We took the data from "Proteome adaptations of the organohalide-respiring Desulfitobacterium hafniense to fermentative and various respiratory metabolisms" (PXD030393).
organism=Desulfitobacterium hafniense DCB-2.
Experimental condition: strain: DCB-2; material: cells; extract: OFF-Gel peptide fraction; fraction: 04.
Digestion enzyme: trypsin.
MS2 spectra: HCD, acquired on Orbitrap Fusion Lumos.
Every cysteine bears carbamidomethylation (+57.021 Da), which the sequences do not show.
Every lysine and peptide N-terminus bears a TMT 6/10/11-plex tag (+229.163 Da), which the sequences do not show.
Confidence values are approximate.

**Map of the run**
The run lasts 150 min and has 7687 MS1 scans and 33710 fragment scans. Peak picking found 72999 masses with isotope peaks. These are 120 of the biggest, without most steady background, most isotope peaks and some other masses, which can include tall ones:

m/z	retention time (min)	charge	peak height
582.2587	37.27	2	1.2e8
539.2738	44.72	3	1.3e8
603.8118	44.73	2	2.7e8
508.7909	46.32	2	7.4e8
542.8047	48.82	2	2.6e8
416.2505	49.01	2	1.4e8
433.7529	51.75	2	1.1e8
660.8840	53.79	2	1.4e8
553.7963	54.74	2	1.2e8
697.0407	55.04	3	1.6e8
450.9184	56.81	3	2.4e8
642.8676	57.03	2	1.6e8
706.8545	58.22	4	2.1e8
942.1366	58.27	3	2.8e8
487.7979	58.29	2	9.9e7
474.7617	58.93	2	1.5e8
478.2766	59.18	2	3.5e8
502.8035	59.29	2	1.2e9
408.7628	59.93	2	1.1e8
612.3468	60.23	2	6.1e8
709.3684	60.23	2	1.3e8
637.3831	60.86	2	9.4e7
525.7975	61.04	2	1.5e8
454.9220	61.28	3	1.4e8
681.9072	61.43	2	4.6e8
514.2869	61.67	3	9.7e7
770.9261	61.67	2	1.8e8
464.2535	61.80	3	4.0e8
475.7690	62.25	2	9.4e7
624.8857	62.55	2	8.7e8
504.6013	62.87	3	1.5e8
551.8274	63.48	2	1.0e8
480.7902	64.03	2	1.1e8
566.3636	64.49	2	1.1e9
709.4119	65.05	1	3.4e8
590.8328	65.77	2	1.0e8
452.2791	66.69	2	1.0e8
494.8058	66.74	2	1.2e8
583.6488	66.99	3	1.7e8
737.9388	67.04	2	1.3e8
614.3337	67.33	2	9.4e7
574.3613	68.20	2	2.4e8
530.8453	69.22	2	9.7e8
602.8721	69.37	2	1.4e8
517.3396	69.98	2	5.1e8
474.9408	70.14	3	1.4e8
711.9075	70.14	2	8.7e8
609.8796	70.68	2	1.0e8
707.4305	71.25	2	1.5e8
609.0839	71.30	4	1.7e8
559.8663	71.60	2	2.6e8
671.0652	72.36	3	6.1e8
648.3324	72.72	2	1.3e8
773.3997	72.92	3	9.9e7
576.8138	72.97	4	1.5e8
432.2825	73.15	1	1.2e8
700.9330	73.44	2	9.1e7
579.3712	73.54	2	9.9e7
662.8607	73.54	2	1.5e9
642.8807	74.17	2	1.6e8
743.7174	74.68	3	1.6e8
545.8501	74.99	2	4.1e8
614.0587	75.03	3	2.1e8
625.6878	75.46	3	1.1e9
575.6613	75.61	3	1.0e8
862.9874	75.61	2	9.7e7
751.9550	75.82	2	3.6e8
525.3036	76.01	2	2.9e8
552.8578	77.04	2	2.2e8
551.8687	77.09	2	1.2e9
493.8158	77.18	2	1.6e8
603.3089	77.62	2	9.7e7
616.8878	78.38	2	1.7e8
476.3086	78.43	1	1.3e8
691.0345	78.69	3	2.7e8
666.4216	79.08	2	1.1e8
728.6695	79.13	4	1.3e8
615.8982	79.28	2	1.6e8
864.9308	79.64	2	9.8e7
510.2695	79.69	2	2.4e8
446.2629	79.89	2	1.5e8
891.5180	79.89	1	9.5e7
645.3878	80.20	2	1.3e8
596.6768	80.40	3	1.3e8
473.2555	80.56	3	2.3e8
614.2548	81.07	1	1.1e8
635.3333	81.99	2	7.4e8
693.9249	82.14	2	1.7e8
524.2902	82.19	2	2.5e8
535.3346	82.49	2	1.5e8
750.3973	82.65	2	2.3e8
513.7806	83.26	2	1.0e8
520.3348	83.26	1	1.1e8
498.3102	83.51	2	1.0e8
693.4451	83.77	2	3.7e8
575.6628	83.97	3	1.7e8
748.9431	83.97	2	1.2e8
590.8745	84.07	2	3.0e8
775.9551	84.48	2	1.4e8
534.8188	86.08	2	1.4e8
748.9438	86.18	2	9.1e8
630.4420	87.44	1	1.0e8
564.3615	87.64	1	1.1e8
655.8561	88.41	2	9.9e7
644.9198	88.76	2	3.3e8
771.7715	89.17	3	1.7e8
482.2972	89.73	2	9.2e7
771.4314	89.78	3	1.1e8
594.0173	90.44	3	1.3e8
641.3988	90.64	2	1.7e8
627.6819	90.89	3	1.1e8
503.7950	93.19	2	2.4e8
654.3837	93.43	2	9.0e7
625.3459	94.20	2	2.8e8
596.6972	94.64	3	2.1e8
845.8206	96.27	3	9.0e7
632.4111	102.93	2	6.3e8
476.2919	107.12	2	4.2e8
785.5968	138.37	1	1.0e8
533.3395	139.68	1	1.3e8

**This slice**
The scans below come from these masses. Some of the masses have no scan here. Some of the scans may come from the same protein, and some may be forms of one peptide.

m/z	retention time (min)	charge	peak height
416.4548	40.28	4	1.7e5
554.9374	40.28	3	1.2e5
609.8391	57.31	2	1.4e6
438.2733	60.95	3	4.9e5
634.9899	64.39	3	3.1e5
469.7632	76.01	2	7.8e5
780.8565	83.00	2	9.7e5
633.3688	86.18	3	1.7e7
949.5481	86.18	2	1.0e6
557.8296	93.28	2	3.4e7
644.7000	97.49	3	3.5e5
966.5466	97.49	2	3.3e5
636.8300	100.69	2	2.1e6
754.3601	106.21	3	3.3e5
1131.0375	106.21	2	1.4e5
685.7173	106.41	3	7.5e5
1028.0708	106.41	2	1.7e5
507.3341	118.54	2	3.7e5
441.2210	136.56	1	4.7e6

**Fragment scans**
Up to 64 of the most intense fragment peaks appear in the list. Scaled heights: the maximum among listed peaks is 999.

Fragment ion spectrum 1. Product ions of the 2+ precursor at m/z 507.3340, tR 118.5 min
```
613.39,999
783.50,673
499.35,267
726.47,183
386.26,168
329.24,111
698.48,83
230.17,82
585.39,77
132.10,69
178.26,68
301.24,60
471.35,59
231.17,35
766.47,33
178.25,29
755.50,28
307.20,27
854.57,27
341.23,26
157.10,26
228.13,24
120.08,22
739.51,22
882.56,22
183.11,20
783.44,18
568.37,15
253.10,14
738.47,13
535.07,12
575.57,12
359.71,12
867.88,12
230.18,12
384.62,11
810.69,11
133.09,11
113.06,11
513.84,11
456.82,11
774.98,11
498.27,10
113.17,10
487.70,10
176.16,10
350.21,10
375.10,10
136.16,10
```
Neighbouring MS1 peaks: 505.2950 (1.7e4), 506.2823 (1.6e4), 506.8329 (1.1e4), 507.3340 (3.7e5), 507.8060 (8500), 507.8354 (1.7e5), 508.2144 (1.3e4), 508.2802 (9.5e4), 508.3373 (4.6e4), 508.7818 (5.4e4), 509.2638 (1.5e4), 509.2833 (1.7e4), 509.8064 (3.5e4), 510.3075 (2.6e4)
Peak labels:
132.10: y1 +L
231.17: y2 +V
329.24: b1 +V
386.26: b2 +G
499.35: b3 +L
613.39: b4 +N
726.47: b5 +L
783.50: b6 +G
882.56: b7 +V
766.47: b6-NH3
301.24: a1
471.35: a3
585.39: a4
698.48: a5
755.50: a6
854.57: a7
157.10: int(GV)
228.13: int(LN)
230.17: whole tag
Call: VGLNLGVL
Match confidence: 99%
Alternative assignments: nothing close
Protein: Cobalt transport protein (Dhaf_3887, B8FSB5)

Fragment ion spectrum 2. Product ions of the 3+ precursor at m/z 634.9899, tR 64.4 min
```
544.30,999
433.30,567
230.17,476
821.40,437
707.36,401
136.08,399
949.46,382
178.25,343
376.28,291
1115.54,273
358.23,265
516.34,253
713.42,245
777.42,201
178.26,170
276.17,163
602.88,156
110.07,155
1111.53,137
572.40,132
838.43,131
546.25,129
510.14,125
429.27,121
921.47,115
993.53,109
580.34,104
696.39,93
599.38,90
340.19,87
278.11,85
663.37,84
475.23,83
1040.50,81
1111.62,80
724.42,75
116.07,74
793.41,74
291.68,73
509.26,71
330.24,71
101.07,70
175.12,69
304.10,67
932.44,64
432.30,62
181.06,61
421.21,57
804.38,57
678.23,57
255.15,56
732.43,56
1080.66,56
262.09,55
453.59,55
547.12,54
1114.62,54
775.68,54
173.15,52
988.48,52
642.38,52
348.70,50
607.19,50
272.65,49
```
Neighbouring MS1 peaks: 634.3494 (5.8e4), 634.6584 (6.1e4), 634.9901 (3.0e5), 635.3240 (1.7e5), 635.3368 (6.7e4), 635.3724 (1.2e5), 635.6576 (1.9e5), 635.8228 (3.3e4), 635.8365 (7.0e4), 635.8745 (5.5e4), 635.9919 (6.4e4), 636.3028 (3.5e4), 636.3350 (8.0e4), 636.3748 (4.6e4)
Peak labels:
376.28: y1 +K
433.30: y2 +G
580.34: y3 +M[Oxidation]
421.21: y5^2+ +NM[Oxidation]
358.23: b1 +Q
429.27: b2 +A
544.30: b3 +D
707.36: b4 +Y
821.40: b5 +N
949.46: b6 +Q
516.34: y3-CH4SO
663.37: y4-CH4SO
777.42: y5-CH4SO
804.38: b5-NH3
932.44: b6-NH3
330.24: a1
793.41: a5
921.47: a6
262.09: int(NM[Oxidation])
278.11: int(YN)
101.07: imm. Q
136.08: imm. Y
230.17: whole tag
Call: QADYNQLNM[Oxidation]M[Oxidation]GK
Match confidence: 99%
Alternative assignments: nothing close
Protein: 4Fe-4S ferredoxin iron-sulfur binding domain protein (Dhaf_1530, B8FP57)

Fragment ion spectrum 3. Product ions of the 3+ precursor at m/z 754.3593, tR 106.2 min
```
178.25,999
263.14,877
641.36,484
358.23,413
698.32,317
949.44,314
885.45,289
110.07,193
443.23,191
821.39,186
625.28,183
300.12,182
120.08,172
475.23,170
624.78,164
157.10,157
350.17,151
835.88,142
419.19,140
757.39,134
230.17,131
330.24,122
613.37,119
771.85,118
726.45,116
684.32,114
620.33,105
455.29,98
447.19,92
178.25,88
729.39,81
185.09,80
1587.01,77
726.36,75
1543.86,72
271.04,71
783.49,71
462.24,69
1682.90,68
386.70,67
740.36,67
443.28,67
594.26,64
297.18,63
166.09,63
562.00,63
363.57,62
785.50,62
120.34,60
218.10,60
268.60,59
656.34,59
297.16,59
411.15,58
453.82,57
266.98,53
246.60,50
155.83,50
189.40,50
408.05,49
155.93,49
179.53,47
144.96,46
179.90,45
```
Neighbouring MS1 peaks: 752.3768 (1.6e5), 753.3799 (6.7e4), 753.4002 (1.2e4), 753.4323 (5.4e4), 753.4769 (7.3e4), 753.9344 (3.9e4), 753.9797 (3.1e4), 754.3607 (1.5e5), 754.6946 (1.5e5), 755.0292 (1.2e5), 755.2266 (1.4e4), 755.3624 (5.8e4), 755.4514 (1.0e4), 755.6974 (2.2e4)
Peak labels:
166.09: y1 +F
263.14: y2 +P
350.17: y3 +S
684.32: b4
821.39: b5 +H
949.44: b6 +Q
475.23: b6^2+
624.78: b9^2+ +PSD
698.32: b10^2+ +F
771.85: b11^2+ +F
835.88: b13^2+ +AG
620.33: b4-CH4SO
757.39: b5-CH4SO
885.45: b6-CH4SO
300.12: int(PSD)
447.19: int(PSDF)
594.26: int(PSDFF)
110.07: imm. H
120.08: imm. F
230.17: whole tag
625.28: b9^2+ M+1
Call: GM[Oxidation]SYHQPSDFFAGAAVSPF
Match confidence: 98%
Alternative assignments: nothing close
Protein: Methylenetetrahydrofolate reductase (Dhaf_0077, B8FY41)

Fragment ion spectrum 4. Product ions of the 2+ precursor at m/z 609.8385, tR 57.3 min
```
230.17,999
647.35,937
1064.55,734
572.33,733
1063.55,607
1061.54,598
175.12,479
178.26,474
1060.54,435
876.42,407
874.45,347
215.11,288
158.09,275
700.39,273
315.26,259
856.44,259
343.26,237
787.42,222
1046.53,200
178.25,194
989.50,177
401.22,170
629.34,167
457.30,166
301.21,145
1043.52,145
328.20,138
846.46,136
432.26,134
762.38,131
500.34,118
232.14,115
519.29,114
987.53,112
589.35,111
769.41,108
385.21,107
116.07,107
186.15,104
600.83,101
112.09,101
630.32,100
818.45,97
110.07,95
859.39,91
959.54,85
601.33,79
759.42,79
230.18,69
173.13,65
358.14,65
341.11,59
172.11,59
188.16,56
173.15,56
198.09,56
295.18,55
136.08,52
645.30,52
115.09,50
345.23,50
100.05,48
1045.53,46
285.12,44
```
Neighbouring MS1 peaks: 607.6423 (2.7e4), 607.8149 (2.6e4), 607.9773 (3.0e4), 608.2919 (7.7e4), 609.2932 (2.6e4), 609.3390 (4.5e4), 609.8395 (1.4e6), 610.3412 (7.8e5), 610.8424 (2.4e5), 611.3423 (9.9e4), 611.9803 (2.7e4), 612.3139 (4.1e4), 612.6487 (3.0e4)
Peak labels:
175.12: y1 +R
232.14: y2 +G
345.23: y3 +I
432.26: y4 +S
519.29: y5 +S
647.35: y6 +Q
762.38: y7 +D
876.42: y8 +N
343.26: b1 +I
457.30: b2 +N
572.33: b3 +D
700.39: b4 +Q
787.42: b5 +S
874.45: b6 +S
987.53: b7 +I
158.09: y1-NH3
215.11: y2-NH3
328.20: y3-NH3
629.34: y6-H2O
630.32: y6-NH3
859.39: y8-NH3
769.41: b5-H2O
856.44: b6-H2O
315.26: a1
759.42: a5
846.46: a6
959.54: a7
600.83: precursor-H2O^2+
601.33: precursor-NH3^2+
358.14: int(NDQ)
112.09: imm. R-NH3
230.17: whole tag
Call: INDQSSIGR
Match confidence: 99%
Alternative assignments: nothing close
Protein: Cobalt transport protein (Dhaf_3887, B8FSB5)

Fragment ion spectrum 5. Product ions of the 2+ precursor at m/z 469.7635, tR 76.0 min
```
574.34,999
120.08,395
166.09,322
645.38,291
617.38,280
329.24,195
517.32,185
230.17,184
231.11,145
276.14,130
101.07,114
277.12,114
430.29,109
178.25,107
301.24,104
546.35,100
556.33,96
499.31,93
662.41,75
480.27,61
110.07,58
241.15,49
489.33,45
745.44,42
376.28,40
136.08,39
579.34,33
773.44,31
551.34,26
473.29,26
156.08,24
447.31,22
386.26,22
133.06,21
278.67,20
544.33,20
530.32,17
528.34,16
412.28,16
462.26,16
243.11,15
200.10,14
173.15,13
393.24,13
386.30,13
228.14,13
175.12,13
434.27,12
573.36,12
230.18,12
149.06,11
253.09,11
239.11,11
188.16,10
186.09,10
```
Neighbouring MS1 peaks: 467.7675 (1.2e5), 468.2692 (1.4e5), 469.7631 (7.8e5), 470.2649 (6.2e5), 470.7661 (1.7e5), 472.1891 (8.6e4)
Peak labels:
166.09: y1 +F
329.24: b1 +V
430.29: b2 +T
517.32: b3 +S
574.34: b4 +G
645.38: b5 +A
773.44: b6 +Q
276.14: y2-H2O
277.12: y2-NH3
412.28: b2-H2O
499.31: b3-H2O
556.33: b4-H2O
301.24: a1
489.33: a3
546.35: a4
617.38: a5
745.44: a6
200.10: int(AQ)
101.07: imm. Q
120.08: imm. F
230.17: whole tag
Call: VTSGAQF
Match confidence: 99%
Alternative assignments: nothing close
Protein: Methylenetetrahydrofolate reductase (Dhaf_0077, B8FY41)

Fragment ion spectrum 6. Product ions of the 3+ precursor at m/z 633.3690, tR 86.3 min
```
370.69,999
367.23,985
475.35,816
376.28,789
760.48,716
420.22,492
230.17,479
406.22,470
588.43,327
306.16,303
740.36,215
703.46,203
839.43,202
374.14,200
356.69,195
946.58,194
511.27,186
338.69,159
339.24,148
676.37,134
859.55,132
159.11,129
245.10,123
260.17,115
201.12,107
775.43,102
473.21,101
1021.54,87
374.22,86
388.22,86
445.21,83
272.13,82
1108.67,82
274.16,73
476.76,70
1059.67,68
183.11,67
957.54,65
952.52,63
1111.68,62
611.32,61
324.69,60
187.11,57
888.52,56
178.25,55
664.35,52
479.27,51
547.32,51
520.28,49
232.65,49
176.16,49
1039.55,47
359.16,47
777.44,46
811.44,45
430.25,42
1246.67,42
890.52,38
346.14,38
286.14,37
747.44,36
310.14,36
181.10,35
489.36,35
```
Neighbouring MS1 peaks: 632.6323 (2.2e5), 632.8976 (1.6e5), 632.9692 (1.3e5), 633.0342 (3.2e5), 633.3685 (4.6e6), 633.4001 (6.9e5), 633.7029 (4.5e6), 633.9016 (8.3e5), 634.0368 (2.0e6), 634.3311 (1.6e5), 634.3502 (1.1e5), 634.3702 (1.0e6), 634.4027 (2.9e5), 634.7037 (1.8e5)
Peak labels:
376.28: y1 +K
475.35: y2 +V
588.43: y3 +I
703.46: y4 +D
760.48: y5 +G
859.55: y6 +V
946.58: y7 +S
1059.67: y8 +L
367.23: b1 +H
232.65: b2^2+ +P
611.32: b3 +M[Oxidation]
306.16: b3^2+
740.36: b4 +E
370.69: b4^2+
839.43: b5 +V
420.22: b5^2+
952.52: b6 +L
476.76: b6^2+
1039.55: b7 +S
520.28: b7^2+
547.32: b3-CH4SO
676.37: b4-CH4SO
775.43: b5-CH4SO
888.52: b6-CH4SO
1021.54: b7-H2O
511.27: b7-H2O^2+
1246.67: b10-CH4SO
339.24: a1
811.44: a5
159.11: int(SV-CO)
183.11: int(LS-H2O)
187.11: int(SV)
201.12: int(LS)
245.10: int(PM[Oxidation])
272.13: int(VGD)
286.14: int(GDI)
359.16: int(SVGD)
374.14: int(PM[Oxidation]E)
473.21: int(PM[Oxidation]EV)
230.17: whole tag
Call: HPM[Oxidation]EVLSVGDIVK
Match confidence: 99%
Alternative assignments: nothing close
Protein: RNA binding S1 domain protein (Dhaf_1388, B8G2C6)

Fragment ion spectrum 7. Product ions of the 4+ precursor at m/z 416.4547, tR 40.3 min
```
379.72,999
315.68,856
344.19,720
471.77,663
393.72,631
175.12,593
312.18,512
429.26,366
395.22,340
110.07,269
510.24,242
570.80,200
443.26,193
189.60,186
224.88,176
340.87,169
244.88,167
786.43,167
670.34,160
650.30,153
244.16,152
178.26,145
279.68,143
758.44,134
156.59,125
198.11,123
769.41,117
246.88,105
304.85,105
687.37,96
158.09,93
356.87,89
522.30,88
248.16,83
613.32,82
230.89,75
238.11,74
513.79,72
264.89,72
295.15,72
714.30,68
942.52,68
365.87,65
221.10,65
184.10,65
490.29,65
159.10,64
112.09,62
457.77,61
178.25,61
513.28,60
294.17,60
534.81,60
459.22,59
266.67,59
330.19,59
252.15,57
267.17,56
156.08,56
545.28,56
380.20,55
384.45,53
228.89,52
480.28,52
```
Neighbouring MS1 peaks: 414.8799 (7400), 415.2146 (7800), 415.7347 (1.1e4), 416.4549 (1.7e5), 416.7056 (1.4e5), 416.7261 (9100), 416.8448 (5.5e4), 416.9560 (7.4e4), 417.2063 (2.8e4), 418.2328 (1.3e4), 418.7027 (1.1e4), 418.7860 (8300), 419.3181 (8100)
Peak labels:
175.12: y1 +R
312.18: y2 +H
156.59: y2^2+
459.22: y3 +M[Oxidation]
315.68: b3^2+ +RED
687.37: b4 +G
344.19: b4^2+
786.43: b5 +V
393.72: b5^2+
443.26: b6^2+ +V
942.52: b7 +G
471.77: b7^2+
545.28: b8^2+ +M[Oxidation]
158.09: y1-NH3
294.17: y2-H2O
295.15: y2-NH3
395.22: y3-CH4SO
510.24: y4-CH4SO
714.30: y6-CH4SO
613.32: b3-NH3
670.34: b4-NH3
769.41: b5-NH3
758.44: a5
110.07: imm. H
112.09: imm. R-NH3
Call: REDGVVGM[Oxidation]DM[Oxidation]HR
Match confidence: 99%
Alternative assignments: nothing close
Protein: 4Fe-4S ferredoxin iron-sulfur binding domain protein (Dhaf_0259, B8G0Q8)

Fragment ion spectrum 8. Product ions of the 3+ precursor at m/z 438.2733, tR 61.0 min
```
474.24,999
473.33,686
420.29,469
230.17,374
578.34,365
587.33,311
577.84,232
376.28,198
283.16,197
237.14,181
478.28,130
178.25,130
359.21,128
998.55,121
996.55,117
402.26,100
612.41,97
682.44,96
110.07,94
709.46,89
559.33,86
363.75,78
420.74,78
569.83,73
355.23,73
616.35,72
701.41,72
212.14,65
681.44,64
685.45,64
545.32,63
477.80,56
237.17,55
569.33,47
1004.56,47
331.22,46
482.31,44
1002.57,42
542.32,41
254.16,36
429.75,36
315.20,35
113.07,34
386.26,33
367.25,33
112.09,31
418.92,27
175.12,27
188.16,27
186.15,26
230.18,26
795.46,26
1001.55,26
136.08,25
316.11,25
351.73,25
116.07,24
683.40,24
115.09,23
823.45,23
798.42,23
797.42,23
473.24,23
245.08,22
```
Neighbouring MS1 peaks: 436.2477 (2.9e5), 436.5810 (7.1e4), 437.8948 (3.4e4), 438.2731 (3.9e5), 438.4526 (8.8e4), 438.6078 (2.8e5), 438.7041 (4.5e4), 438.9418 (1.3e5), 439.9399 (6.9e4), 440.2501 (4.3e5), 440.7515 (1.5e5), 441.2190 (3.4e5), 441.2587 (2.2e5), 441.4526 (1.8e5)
Peak labels:
376.28: y1 +K
473.33: y2 +P
237.17: y2^2+
363.75: y4^2+ +PR
420.29: y5^2+ +L
477.80: y6^2+ +D
359.21: b1 +E
474.24: b2 +D
587.33: b3 +L
420.74: b5^2+ +PR
612.41: y3-NH3
709.46: y4-NH3
355.23: y4-NH3^2+
823.45: b5-NH3
331.22: a1
559.33: a3
254.16: int(PR)
367.25: int(LPR)
112.09: imm. R-NH3
230.17: whole tag
Call: EDLPRPK
Match confidence: 98%
Alternative assignments: nothing close
Protein: RNA binding S1 domain protein (Dhaf_1388, B8G2C6)

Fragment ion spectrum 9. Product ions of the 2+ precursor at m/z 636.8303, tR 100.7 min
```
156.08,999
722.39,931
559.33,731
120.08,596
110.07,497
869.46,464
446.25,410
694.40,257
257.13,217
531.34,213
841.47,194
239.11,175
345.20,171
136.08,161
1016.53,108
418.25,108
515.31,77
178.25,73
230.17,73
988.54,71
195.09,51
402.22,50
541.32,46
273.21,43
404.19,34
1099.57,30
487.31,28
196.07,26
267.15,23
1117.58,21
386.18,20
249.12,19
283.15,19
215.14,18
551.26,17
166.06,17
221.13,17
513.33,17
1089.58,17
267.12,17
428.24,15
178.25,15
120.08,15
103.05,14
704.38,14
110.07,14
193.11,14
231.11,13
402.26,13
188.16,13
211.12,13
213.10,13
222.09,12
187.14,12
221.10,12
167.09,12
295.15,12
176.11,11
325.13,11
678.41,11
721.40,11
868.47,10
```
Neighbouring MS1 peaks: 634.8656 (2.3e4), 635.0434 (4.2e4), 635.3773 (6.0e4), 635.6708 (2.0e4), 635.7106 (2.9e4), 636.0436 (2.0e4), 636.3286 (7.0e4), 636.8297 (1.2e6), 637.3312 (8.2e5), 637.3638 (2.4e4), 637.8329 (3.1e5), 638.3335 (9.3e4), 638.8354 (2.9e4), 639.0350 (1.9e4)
Peak labels:
156.08: y1 +H
257.13: y2 +T
404.19: y3 +F
551.26: y4 +F
345.20: b1 +D
446.25: b2 +T
559.33: b3 +L
722.39: b4 +Y
869.46: b5 +F
1016.53: b6 +F
1117.58: b7 +T
239.11: y2-H2O
386.18: y3-H2O
428.24: b2-H2O
541.32: b3-H2O
704.38: b4-H2O
1099.57: b7-H2O
418.25: a2
531.34: a3
694.40: a4
841.47: a5
988.54: a6
1089.58: a7
187.14: int(TL-CO)
215.14: int(TL)
221.13: int(FT-CO)
231.11: int(FT-H2O)
249.12: int(FT)
267.15: int(FF-CO)
295.15: int(FF)
110.07: imm. H
120.08: imm. F
136.08: imm. Y
230.17: whole tag
Call: DTLYFFTH
Match confidence: 99%
Alternative assignments: nothing close
Protein: DNA topoisomerase (ATP-hydrolyzing) (Dhaf_2677, B8FW91)

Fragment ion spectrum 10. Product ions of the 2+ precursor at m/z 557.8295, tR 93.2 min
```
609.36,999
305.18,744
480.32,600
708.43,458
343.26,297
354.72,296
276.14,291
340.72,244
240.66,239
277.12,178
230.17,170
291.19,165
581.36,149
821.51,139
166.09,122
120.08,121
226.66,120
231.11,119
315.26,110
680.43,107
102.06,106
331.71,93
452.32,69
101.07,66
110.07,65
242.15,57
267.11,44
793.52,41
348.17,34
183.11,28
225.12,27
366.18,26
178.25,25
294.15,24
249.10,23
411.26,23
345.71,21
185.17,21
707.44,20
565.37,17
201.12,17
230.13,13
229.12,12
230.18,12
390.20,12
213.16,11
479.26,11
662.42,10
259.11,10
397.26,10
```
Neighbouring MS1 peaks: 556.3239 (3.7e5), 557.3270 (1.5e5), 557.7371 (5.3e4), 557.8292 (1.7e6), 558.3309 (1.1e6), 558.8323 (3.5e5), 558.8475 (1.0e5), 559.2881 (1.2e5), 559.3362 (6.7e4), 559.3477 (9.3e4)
Peak labels:
166.09: y1 +F
294.15: y2 +Q
343.26: b1 +I
480.32: b2 +H
609.36: b3 +E
708.43: b4 +V
354.72: b4^2+
821.51: b5 +L
411.26: b5^2+
276.14: y2-H2O
277.12: y2-NH3
390.20: y3-NH3
345.71: b4-H2O^2+
315.26: a1
452.32: a2
581.36: a3
680.43: a4
793.52: a5
185.17: int(VL-CO)
201.12: int(EV-CO)
213.16: int(VL)
229.12: int(EV)
242.15: int(LQ)
249.10: int(HE-H2O)
267.11: int(HE)
348.17: int(HEV-H2O)
366.18: int(HEV)
479.26: int(HEVL)
101.07: imm. Q
102.06: imm. E
110.07: imm. H
120.08: imm. F
230.17: whole tag
Call: IHEVLQF
Match confidence: 99%
Alternative assignments: nothing close
Protein: Methylenetetrahydrofolate reductase (Dhaf_0077, B8FY41)

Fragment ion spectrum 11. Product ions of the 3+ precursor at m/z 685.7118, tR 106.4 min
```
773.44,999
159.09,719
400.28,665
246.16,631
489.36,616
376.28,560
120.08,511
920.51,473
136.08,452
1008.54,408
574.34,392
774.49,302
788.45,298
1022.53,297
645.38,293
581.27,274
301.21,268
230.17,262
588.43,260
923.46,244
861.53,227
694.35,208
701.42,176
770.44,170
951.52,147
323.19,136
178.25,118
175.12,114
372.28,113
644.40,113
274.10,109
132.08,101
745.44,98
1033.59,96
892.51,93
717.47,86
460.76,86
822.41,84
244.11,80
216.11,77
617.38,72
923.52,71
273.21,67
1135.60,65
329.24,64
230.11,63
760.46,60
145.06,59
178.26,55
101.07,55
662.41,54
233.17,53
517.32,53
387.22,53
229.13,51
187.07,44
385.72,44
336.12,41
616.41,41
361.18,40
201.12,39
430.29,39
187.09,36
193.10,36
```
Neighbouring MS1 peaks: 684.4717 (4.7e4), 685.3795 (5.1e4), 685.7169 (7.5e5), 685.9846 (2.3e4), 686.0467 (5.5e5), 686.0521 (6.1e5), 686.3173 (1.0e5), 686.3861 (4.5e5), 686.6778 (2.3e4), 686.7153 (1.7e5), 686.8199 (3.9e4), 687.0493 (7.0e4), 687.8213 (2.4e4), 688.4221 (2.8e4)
Compared with scan 5, this peptide measures about 1116.60 Da heavier. Recurring here: scan 5's b1, b2, b3, b4, b5 and b6.
Peak labels:
175.12: y1 +R
246.16: y2 +A
361.18: y3 +D
581.27: y5 +GY
694.35: y6 +L
822.41: y7 +Q
923.46: y8 +T
1022.53: y9 +V
1135.60: y10 +I
329.24: b1 +V
430.29: b2 +T
517.32: b3 +S
574.34: b4 +G
645.38: b5 +A
773.44: b6 +Q
920.51: b7 +F
1033.59: b8 +I
229.13: y2-NH3
617.38: a5
745.44: a6
892.51: a7
145.06: int(SG)
187.07: int(DA)
201.12: int(VT)
230.11: int(TQ)
336.12: int(GYD)
101.07: imm. Q
120.08: imm. F
136.08: imm. Y
230.17: whole tag
Call: VTSGAQFIVTQLGYDAR
Match confidence: 99%
Alternative assignments: nothing close
Protein: Methylenetetrahydrofolate reductase (Dhaf_0077, B8FY41)

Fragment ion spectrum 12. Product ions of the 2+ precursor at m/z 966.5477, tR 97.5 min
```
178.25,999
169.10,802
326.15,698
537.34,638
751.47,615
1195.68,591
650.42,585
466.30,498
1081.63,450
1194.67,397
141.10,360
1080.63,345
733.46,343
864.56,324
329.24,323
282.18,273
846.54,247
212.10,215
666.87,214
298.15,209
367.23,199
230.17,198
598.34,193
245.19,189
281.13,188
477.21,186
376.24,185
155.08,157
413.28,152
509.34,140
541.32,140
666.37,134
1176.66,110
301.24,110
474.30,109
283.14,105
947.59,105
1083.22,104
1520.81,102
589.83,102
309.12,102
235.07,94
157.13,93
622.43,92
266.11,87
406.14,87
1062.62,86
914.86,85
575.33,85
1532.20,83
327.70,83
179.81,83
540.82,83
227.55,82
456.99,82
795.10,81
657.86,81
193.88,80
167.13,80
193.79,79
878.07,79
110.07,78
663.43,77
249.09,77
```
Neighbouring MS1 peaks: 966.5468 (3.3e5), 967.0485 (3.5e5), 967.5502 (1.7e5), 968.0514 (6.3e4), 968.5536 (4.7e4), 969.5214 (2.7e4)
Peak labels:
245.19: y2 +IL
413.28: y4 +PA
329.24: b1 +V
466.30: b2 +H
537.34: b3 +A
650.42: b4 +L
751.47: b5 +T
864.56: b6 +I
1080.63: b8 +TD
540.82: b8^2+
1194.67: b9 +N
733.46: b5-H2O
846.54: b6-H2O
947.59: b7-H2O
1062.62: b8-H2O
1176.66: b9-H2O
666.37: b11-NH3^2+
301.24: a1
509.34: a3
622.43: a4
212.10: int(PGG)
282.18: int(PAI)
283.14: int(NPA)
326.15: int(NPGG)
110.07: imm. H
230.17: whole tag
666.87: b11-NH3^2+ M+1
1081.63: b8 M+1
Call: VHALTITDNPGGNPAIL
Match confidence: 99%
Alternative assignments: nothing close
Protein: Methylenetetrahydrofolate reductase (Dhaf_0077, B8FY41)

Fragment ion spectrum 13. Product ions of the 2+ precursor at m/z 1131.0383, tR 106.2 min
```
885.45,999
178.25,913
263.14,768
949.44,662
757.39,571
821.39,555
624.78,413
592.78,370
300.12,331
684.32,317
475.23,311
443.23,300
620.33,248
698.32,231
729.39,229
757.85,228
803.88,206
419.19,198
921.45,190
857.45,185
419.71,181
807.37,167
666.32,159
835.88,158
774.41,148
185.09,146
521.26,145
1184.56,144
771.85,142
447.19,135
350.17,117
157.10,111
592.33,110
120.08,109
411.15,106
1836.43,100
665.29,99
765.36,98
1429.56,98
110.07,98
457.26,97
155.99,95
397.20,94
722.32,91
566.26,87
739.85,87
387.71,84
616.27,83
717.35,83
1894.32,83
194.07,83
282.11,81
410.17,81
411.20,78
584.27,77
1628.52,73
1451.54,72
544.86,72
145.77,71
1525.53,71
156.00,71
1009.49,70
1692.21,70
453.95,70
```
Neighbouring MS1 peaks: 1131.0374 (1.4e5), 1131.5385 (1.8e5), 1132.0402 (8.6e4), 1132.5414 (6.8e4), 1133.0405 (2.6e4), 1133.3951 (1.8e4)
The same neutral mass as scan 3, at another charge and at about the same time. The peaks in common include that scan's b5, b6, b9^2+, b10^2+, b11^2+, b13^2+, y2 and y3.
Peak labels:
263.14: y2 +PF
350.17: y3 +S
521.26: b3 +GM[Oxidation]S
684.32: b4 +Y
821.39: b5 +H
949.44: b6 +Q
624.78: b9^2+ +PSD
698.32: b10^2+ +F
771.85: b11^2+ +F
807.37: b12^2+ +A
835.88: b13^2+ +G
457.26: b3-CH4SO
620.33: b4-CH4SO
666.32: b4-H2O
757.39: b5-CH4SO
885.45: b6-CH4SO
1184.56: b9-CH4SO
616.27: b9-NH3^2+
921.45: a6
282.11: int(PSD-H2O)
300.12: int(PSD)
410.17: int(DFF)
447.19: int(PSDF)
665.29: int(PSDFFA)
110.07: imm. H
120.08: imm. F
Call: GM[Oxidation]SYHQPSDFFAGAAVSPF
Match confidence: 98%
Alternative assignments: nothing close
Protein: Methylenetetrahydrofolate reductase (Dhaf_0077, B8FY41)

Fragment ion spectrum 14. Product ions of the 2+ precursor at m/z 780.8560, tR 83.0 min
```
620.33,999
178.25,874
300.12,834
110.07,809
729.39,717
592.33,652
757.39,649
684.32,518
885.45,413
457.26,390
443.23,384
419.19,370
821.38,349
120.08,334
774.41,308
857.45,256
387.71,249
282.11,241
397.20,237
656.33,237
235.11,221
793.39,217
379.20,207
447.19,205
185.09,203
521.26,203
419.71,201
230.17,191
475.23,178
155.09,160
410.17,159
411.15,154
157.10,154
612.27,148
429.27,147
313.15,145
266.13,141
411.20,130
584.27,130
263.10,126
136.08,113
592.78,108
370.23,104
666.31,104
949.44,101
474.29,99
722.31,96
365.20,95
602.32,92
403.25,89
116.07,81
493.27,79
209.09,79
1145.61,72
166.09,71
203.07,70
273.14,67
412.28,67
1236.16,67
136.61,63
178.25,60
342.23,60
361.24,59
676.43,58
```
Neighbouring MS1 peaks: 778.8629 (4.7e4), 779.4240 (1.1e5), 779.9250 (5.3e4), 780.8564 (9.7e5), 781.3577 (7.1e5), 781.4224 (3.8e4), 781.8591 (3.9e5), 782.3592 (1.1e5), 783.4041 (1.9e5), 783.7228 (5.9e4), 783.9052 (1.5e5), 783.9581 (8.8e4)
Compared with scan 3, the neutral mass is about 700.36 Da lighter. Shared peaks include scan 3's b4, b5, b6, b6^2+ and y1.
Peak labels:
166.09: y1 +F
313.15: y2 +F
612.27: y5 +PSD
521.26: b3 +GM[Oxidation]S
684.32: b4 +Y
821.38: b5 +H
411.20: b5^2+
949.44: b6 +Q
475.23: b6^2+
410.17: y3-H2O
722.31: y6-H2O
370.23: b2-CH4SO
457.26: b3-CH4SO
620.33: b4-CH4SO
666.31: b4-H2O
757.39: b5-CH4SO
885.45: b6-CH4SO
493.27: a3
656.33: a4
793.39: a5
282.11: int(PSD-H2O)
300.12: int(PSD)
447.19: int(PSDF)
110.07: imm. H
120.08: imm. F
136.08: imm. Y
230.17: whole tag
Call: GM[Oxidation]SYHQPSDFF
Match confidence: 99%
Alternative assignments: nothing close
Protein: Methylenetetrahydrofolate reductase (Dhaf_0077, B8FY41)

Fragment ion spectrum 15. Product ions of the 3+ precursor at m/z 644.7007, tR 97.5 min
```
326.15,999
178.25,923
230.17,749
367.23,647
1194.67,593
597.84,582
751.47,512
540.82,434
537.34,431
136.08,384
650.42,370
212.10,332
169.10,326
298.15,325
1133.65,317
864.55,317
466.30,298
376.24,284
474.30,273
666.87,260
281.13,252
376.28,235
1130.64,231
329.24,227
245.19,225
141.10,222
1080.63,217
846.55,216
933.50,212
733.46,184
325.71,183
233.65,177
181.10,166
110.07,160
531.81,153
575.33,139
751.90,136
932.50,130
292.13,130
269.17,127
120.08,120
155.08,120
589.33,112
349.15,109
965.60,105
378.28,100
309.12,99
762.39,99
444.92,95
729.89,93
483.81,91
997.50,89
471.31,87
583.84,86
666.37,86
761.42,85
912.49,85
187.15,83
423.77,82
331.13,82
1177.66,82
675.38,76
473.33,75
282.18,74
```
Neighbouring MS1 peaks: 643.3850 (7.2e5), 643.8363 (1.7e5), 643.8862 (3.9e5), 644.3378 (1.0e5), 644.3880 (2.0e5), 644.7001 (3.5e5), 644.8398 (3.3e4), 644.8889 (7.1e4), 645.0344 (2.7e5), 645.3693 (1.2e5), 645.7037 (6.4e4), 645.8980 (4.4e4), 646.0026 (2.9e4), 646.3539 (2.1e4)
Same neutral mass as scan 12, in a different charge state and at about the same time. Shared peaks include scan 12's b3, b4, b5, b6, b8, b8^2+, b9 and y2.
Peak labels:
245.19: y2 +IL
329.24: b1 +V
466.30: b2 +H
233.65: b2^2+
537.34: b3 +A
269.17: b3^2+
650.42: b4 +L
325.71: b4^2+
751.47: b5 +T
376.24: b5^2+
864.55: b6 +I
965.60: b7 +T
1080.63: b8 +D
540.82: b8^2+
1194.67: b9 +N
597.84: b9^2+
733.46: b5-H2O
367.23: b5-H2O^2+
846.55: b6-H2O
423.77: b6-H2O^2+
474.30: b7-H2O^2+
531.81: b8-H2O^2+
1177.66: b9-NH3
589.33: b9-NH3^2+
666.37: b11-NH3^2+
751.90: b13-NH3^2+
141.10: int(PA-CO)
155.08: int(PG)
169.10: int(PA)
212.10: int(NP)
282.18: int(PAI)
326.15: int(NPGG)
331.13: int(TDN)
110.07: imm. H
230.17: whole tag
Call: VHALTITDNPGGNPAIL
Match confidence: 99%
Alternative assignments: nothing close
Protein: Methylenetetrahydrofolate reductase (Dhaf_0077, B8FY41)

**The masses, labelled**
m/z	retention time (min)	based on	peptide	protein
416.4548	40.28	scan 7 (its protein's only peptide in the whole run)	REDGVVGM[Oxidation]DM[Oxidation]HR	4Fe-4S ferredoxin iron-sulfur binding domain protein (B8G0Q8) (rests on one peptide)
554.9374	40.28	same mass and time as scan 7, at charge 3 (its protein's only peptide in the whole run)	REDGVVGM[Oxidation]DM[Oxidation]HR	4Fe-4S ferredoxin iron-sulfur binding domain protein (B8G0Q8) (rests on one peptide)
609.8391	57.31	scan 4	INDQSSIGR	Cobalt transport protein (B8FSB5)
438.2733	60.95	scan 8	EDLPRPK	RNA binding S1 domain protein (B8G2C6)
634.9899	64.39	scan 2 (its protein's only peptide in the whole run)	QADYNQLNM[Oxidation]M[Oxidation]GK	4Fe-4S ferredoxin iron-sulfur binding domain protein (B8FP57) (rests on one peptide)
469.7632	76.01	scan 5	VTSGAQF	Methylenetetrahydrofolate reductase (B8FY41)
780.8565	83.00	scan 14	GM[Oxidation]SYHQPSDFF	Methylenetetrahydrofolate reductase (B8FY41)
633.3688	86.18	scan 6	HPM[Oxidation]EVLSVGDIVK	RNA binding S1 domain protein (B8G2C6)
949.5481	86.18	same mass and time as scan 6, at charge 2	HPM[Oxidation]EVLSVGDIVK	RNA binding S1 domain protein (B8G2C6)
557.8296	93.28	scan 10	IHEVLQF	Methylenetetrahydrofolate reductase (B8FY41)
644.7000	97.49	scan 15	VHALTITDNPGGNPAIL	Methylenetetrahydrofolate reductase (B8FY41)
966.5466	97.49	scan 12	VHALTITDNPGGNPAIL	Methylenetetrahydrofolate reductase (B8FY41)
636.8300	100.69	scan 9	DTLYFFTH	DNA topoisomerase (ATP-hydrolyzing) (B8FW91)
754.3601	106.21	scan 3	GM[Oxidation]SYHQPSDFFAGAAVSPF	Methylenetetrahydrofolate reductase (B8FY41)
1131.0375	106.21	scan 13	GM[Oxidation]SYHQPSDFFAGAAVSPF	Methylenetetrahydrofolate reductase (B8FY41)
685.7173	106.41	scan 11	VTSGAQFIVTQLGYDAR	Methylenetetrahydrofolate reductase (B8FY41)
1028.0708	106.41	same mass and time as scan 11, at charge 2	VTSGAQFIVTQLGYDAR	Methylenetetrahydrofolate reductase (B8FY41)
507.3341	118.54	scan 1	VGLNLGVL	Cobalt transport protein (B8FSB5)
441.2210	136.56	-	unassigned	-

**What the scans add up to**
- Scans 1 and 4: 2 peptides of Cobalt transport protein (Dhaf_3887, B8FSB5). These scans cover residues 187-195 and 263-270 of its 270 residues.
- Scans 3, 5, 10, 11, 12, 13, 14 and 15: 6 peptides of Methylenetetrahydrofolate reductase (Dhaf_0077, B8FY41). These scans cover residues 48-64, 153-171, 189-205 and 207-213 of its 523 residues.
- Scans 6 and 8: 2 peptides of RNA binding S1 domain protein (Dhaf_1388, B8G2C6). These scans cover residues 622-628 and 681-693 of its 721 residues.